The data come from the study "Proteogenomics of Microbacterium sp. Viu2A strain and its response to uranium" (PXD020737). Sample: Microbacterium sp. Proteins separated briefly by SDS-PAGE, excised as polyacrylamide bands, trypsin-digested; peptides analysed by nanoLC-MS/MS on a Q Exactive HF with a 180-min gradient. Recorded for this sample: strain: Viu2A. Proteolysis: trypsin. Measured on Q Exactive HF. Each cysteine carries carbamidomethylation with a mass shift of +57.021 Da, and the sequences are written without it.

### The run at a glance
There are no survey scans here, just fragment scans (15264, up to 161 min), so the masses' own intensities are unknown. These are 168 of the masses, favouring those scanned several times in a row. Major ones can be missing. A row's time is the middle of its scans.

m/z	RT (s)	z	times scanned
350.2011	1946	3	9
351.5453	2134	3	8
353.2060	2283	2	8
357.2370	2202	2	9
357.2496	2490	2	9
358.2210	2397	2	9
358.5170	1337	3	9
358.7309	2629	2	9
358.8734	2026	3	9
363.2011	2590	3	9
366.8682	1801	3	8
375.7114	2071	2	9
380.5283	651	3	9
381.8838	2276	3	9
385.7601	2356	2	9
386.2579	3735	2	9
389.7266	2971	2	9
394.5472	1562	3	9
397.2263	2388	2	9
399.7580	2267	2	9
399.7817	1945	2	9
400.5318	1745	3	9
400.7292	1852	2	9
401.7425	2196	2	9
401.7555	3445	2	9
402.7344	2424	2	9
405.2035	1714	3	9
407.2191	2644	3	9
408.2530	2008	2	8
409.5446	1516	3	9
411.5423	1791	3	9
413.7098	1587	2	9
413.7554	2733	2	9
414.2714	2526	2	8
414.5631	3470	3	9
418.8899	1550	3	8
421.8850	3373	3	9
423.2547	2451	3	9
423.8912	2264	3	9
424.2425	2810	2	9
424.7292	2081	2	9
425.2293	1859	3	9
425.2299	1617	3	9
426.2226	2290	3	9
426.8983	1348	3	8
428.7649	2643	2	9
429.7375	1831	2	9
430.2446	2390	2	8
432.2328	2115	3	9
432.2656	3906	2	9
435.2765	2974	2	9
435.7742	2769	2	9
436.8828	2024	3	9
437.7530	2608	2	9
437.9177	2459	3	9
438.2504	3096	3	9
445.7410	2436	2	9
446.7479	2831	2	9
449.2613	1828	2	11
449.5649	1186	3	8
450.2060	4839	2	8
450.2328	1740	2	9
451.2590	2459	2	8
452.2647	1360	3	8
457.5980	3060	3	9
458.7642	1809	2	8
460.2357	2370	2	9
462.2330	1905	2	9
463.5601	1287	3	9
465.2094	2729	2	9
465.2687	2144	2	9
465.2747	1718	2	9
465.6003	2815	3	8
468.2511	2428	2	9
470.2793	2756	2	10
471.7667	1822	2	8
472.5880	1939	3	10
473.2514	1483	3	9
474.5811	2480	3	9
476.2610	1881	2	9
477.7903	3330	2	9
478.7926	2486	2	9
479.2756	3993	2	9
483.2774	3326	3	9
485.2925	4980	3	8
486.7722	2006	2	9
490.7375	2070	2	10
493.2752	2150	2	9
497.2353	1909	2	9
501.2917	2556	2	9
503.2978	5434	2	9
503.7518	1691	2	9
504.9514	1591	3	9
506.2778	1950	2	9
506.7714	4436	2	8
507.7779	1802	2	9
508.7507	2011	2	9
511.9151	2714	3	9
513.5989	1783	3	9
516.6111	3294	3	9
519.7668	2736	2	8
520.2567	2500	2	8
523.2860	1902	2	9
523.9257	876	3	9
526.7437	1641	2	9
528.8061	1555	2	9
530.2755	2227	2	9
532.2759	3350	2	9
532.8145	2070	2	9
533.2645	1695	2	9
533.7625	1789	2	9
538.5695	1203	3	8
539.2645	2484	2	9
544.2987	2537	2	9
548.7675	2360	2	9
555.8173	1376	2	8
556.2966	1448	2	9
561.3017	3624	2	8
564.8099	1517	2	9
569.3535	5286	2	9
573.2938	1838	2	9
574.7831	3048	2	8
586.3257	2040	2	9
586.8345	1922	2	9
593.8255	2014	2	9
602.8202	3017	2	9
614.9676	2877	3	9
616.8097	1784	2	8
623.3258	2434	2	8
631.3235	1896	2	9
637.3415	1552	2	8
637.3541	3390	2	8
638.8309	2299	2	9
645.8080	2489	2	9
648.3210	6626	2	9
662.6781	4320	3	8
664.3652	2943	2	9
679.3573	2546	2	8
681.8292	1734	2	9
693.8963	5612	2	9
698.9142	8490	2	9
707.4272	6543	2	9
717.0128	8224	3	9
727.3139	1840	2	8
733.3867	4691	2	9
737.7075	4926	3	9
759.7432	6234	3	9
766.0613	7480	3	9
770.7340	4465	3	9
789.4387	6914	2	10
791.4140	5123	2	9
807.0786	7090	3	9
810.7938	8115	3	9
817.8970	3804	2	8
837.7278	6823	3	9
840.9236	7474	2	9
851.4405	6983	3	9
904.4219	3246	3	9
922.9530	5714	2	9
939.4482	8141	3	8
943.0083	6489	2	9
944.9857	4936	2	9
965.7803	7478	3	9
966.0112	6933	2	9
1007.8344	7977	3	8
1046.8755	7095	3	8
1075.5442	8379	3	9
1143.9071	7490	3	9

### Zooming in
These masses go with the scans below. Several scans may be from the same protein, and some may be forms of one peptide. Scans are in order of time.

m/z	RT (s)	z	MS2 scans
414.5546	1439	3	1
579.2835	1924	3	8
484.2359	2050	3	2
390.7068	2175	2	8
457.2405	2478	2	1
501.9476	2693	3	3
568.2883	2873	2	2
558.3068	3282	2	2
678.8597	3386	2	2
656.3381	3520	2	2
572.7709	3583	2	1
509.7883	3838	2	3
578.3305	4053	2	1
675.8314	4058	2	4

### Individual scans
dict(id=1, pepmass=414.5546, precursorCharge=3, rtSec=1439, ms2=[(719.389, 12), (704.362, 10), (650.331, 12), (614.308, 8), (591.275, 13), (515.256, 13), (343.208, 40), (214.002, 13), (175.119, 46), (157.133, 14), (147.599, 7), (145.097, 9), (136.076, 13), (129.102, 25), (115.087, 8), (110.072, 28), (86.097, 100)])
Marked peaks:
175.119 y1 +R
343.208 y3 +PA
515.256 y5 +GD
614.308 b6
86.097 immonium L/I
Call: VKADAEIGDPAR (highly likely, 90%)
From: DEAD/DEAH box helicase (F6W70_06750, A0A4Y4B7R8, Microbacterium maritypicum)

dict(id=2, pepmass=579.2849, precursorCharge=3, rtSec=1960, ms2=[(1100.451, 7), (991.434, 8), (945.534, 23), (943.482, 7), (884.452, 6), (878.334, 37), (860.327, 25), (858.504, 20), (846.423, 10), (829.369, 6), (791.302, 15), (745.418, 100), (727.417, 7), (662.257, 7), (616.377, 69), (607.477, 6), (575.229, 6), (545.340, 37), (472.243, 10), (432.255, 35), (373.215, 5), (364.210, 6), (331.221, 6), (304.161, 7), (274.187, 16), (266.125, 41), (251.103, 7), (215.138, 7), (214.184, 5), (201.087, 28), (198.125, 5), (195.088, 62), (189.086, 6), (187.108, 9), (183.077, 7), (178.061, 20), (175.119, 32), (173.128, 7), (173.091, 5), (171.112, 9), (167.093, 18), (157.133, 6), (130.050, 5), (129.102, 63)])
Marked peaks:
175.119 y1 +R
304.161 y2 +E
432.255 y3 +K
545.340 y4 +L
616.377 y5 +A
745.418 y6 +E
373.215 y6++
858.504 y7 +I
945.534 y8 +S
173.091 b3++ +KSE
575.229 b5 +DD
662.257 b6 +S
791.302 b7 +E
878.334 b8 +S
364.210 y6-H2O++
198.125 b2-H2O
860.327 b8-H2O
183.077 internal-EA-H2O
201.087 internal-EA
Call: KSEDDSESIEALKER (almost certain, 99%)
From: dUTPase (MLI01_19680, A0A4Y4BB40, Microbacterium maritypicum)

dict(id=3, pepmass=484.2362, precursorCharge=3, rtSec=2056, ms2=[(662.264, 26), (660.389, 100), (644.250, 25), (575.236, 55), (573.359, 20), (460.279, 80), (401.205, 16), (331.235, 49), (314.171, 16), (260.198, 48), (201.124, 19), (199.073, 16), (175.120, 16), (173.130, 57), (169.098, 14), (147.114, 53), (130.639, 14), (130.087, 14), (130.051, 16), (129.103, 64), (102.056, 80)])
Compared with scan 2, the neutral mass is about 285.15 Da lighter. Recurring here: that scan's b5 and b6. Moved by the same mass: that scan's y3 to 147.114 (y1 here), y4 to 260.198 (y2 here), y5 to 331.235 (y3 here), y6 to 460.279 (y4 here), y7 to 573.359 (y5 here).
Marked peaks:
147.114 y1 +K
260.198 y2 +L
331.235 y3 +A
460.279 y4 +E
573.359 y5 +I
660.389 y6 +S
575.236 b5
662.264 b6 +S
129.103 y1-H2O
130.087 y1-NH3
644.250 b6-H2O
173.130 internal-SI-CO
201.124 internal-SI
314.171 internal-IEA
401.205 internal-SIEA
102.056 immonium E
Call: KSEDDSESIEALK (almost certain, 99%)
From: dUTPase (MLI01_19680, A0A4Y4BB40, Microbacterium maritypicum)

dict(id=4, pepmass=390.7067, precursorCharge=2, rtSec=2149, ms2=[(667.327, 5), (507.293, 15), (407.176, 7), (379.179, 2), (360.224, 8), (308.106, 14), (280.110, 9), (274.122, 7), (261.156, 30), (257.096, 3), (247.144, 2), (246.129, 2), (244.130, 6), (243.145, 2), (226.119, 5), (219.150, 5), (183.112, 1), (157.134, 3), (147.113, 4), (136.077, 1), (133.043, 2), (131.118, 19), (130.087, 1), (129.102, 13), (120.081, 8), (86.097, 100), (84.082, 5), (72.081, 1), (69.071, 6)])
Marked peaks: no assignments
Call: unknown

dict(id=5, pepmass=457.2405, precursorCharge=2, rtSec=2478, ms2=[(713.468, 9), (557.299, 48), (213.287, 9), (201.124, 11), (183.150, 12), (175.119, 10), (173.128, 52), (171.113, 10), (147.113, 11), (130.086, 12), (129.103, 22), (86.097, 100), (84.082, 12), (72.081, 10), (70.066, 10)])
Marked peaks:
175.119 y1 +R
557.299 y5
171.113 b2 +LG
70.066 immonium P
86.097 immonium L/I
Call: LGADPLGDR (highly likely, 90%)
From: Sugar kinase (PWF71_12175, A0AAJ5SFG2, Microbacterium maritypicum)

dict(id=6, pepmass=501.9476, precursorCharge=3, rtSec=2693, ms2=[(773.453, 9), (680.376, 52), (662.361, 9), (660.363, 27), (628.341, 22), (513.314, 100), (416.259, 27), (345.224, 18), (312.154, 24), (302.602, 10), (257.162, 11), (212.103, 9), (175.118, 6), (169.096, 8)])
Marked peaks:
175.118 y1 +R
345.224 y3 +AV
416.259 y4 +A
513.314 y5 +P
257.162 y5++
628.341 y6 +D
680.376 b7
662.361 b7-H2O
169.096 internal-AP
312.154 internal-PVD
Call: VTIHSAAPVDPAAVR (highly likely, 90%)
From: Cation transporter (NMQ05_03305, A0ACD4B7Z5, Microbacterium maritypicum)

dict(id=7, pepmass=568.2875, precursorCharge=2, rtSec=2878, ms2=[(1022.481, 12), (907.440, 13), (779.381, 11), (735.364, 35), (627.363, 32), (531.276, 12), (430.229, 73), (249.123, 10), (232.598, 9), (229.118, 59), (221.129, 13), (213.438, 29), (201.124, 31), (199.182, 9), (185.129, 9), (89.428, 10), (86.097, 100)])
Marked peaks:
430.229 y4
531.276 y5 +T
735.364 y7 +GF
1022.481 y10 +DAT
229.118 b2 +LD
201.124 a2
221.129 internal-FT-CO
249.123 internal-FT
86.097 immonium L/I
Call: LDATGFTPADK (almost certain, 99%)
From: DEAD/DEAH box helicase (F6W70_06750, A0A4Y4B7R8, Microbacterium maritypicum)

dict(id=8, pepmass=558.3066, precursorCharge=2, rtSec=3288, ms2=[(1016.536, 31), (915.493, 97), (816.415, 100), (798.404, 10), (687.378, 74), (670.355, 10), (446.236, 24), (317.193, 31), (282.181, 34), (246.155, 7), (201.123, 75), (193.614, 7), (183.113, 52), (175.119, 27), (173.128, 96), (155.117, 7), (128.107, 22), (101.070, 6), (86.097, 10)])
Marked peaks:
175.119 y1 +R
246.155 y2 +A
317.193 y3 +A
446.236 y4 +E
687.378 y6 +QL
816.415 y7 +E
915.493 y8 +V
1016.536 y9 +T
201.123 b2 +VT
670.355 y6-NH3
798.404 y7-H2O
183.113 b2-H2O
282.181 b3-H2O
173.128 a2
86.097 immonium L/I
101.070 immonium Q
Call: VTVEQLEAAR (almost certain, 99%)
From: Aminotransferase (F6W70_03125, A0AAD3ZZ84, Microbacterium maritypicum)

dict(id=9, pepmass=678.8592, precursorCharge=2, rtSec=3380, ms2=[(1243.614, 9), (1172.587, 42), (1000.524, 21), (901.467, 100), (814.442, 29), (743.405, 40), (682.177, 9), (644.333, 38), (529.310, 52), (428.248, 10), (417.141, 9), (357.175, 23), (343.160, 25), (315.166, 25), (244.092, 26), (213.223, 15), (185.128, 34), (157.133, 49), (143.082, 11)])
Marked peaks:
529.310 y5
644.333 y6 +D
743.405 y7 +V
814.442 y8 +A
901.467 y9 +S
1000.524 y10 +V
1172.587 y12 +GD
1243.614 y13 +A
185.128 b2 +IA
357.175 b4 +GD
157.133 a2
244.092 internal-AGD
343.160 internal-AGDV
Call: IAGDVSAVDSPIGR (almost certain, 99%)
From: Phosphoenolpyruvate carboxykinase [GTP] (pckG, A0AAD3X5A3, Microbacterium maritypicum)

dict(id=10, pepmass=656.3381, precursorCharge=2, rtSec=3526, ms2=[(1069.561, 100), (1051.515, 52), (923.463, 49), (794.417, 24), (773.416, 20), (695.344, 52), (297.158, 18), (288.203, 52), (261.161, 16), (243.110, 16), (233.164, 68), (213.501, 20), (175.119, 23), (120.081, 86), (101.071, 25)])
Marked peaks:
175.119 y1 +R
695.344 y6
794.417 y7 +V
923.463 y8 +E
1051.515 y9 +Q
261.161 b2 +FL
233.164 a2
101.071 immonium Q
120.081 immonium F
Call: FLQEVNATAYR (almost certain, 99%)
From: 1,4-alpha-glucan branching protein GlgB (glgB, A0ACD4B1G8, Microbacterium maritypicum)

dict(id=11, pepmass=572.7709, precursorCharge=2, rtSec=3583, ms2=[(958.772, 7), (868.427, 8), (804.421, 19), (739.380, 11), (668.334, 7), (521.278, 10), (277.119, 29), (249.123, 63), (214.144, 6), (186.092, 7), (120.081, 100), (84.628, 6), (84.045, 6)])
Marked peaks:
521.278 y4
668.334 y5 +F
739.380 y6 +A
868.427 y7 +E
277.119 b2 +FE
804.421 y7-CH4SO
249.123 a2
84.045 immonium E-H2O
120.081 immonium F
Call: FEEAFNM[Oxidation]LK (almost certain, 99%)
From: Transcription termination/antitermination protein NusG (nusG, A0AAJ5SHC6, Microbacterium maritypicum)

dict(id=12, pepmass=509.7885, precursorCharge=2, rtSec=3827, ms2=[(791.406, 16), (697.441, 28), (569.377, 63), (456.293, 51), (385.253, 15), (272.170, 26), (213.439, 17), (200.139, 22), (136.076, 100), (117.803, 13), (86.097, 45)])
Marked peaks:
272.170 y2 +PR
385.253 y3 +L
456.293 y4 +A
569.377 y5 +L
697.441 y6 +Q
86.097 immonium L/I
136.076 immonium Y
Call: TGYQLALPR (almost certain, 99%)
From: 1,4-alpha-glucan branching protein GlgB (glgB, A0ACD4B1G8, Microbacterium maritypicum)

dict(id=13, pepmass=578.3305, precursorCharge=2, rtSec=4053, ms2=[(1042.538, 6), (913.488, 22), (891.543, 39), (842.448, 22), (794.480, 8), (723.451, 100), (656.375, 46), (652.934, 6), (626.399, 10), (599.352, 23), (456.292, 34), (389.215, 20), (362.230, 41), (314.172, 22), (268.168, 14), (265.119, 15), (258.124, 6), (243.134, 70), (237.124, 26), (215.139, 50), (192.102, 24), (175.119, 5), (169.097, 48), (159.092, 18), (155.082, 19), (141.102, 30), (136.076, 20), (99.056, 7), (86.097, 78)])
Marked peaks:
175.119 y1 +R
456.292 y4 +PAL
626.399 y6 +GL
723.451 y7 +P
362.230 y7++
891.543 y9 +PA
265.119 b2 +YT
237.124 a2
141.102 internal-PA-CO
155.082 internal-PG
169.097 internal-PA
268.168 internal-PGL
86.097 immonium L/I
136.076 immonium Y
Call: YTPAPGLPALR (almost certain, 99%)
From: Aminotransferase (F6W70_03125, A0AAD3ZZ84, Microbacterium maritypicum)
Likely co-fragmented peptide: IEAWGPLGQGK, 2+, precursor 578.31. Ions: b2 243.134, b3 314.172, y4 389.215, y6 599.352, y7 656.375, y8 842.448, y9 913.488, y10 1042.538

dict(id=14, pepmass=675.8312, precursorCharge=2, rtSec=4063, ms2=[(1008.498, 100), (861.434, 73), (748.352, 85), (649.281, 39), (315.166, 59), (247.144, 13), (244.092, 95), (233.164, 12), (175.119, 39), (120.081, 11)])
Marked peaks:
175.119 y1 +R
649.281 y5
748.352 y6 +V
861.434 y7 +I
1008.498 y8 +F
244.092 b3 +AGD
247.144 internal-VF
120.081 immonium F
Call: AGDVFIVTEEDR (almost certain, 99%)
From: Translation initiation factor IF-2 (infB, A0AAD4A005, Microbacterium maritypicum)

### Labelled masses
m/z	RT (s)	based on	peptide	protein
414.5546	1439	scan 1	VKADAEIGDPAR	DEAD/DEAH box helicase (A0A4Y4B7R8)
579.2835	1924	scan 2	KSEDDSESIEALKER	dUTPase (A0A4Y4BB40)
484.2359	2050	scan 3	KSEDDSESIEALK	dUTPase (A0A4Y4BB40)
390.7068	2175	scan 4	unknown	-
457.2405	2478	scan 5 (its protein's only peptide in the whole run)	LGADPLGDR	Sugar kinase (A0AAJ5SFG2) (rests on one peptide)
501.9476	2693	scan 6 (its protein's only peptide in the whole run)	VTIHSAAPVDPAAVR	Cation transporter (A0ACD4B7Z5) (rests on one peptide)
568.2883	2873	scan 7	LDATGFTPADK	DEAD/DEAH box helicase (A0A4Y4B7R8)
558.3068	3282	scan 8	VTVEQLEAAR	Aminotransferase (A0AAD3ZZ84)
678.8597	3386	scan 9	IAGDVSAVDSPIGR	pckG
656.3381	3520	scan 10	FLQEVNATAYR	glgB
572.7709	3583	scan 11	FEEAFNM[Oxidation]LK	nusG
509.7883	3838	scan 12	TGYQLALPR	glgB
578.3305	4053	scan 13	YTPAPGLPALR	Aminotransferase (A0AAD3ZZ84)
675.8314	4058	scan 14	AGDVFIVTEEDR	infB

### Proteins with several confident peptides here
- Scans 1 and 7: 2 peptides of DEAD/DEAH box helicase (F6W70_06750, A0A4Y4B7R8, Microbacterium maritypicum). These scans cover residues 65-76 and 412-422 of its 714 residues.
- Scans 2 and 3: 2 peptides of dUTPase (MLI01_19680, A0A4Y4BB40, Microbacterium maritypicum). These scans cover residues 38-52 of its 125 residues.
- Scans 8 and 13: 2 peptides of Aminotransferase (F6W70_03125, A0AAD3ZZ84, Microbacterium maritypicum). These scans cover residues 68-78 and 156-165 of its 399 residues.
- Scans 10 and 12: 2 peptides of 1,4-alpha-glucan branching protein GlgB (glgB, A0ACD4B1G8, Microbacterium maritypicum). These scans cover residues 439-449 and 662-670 of its 734 residues.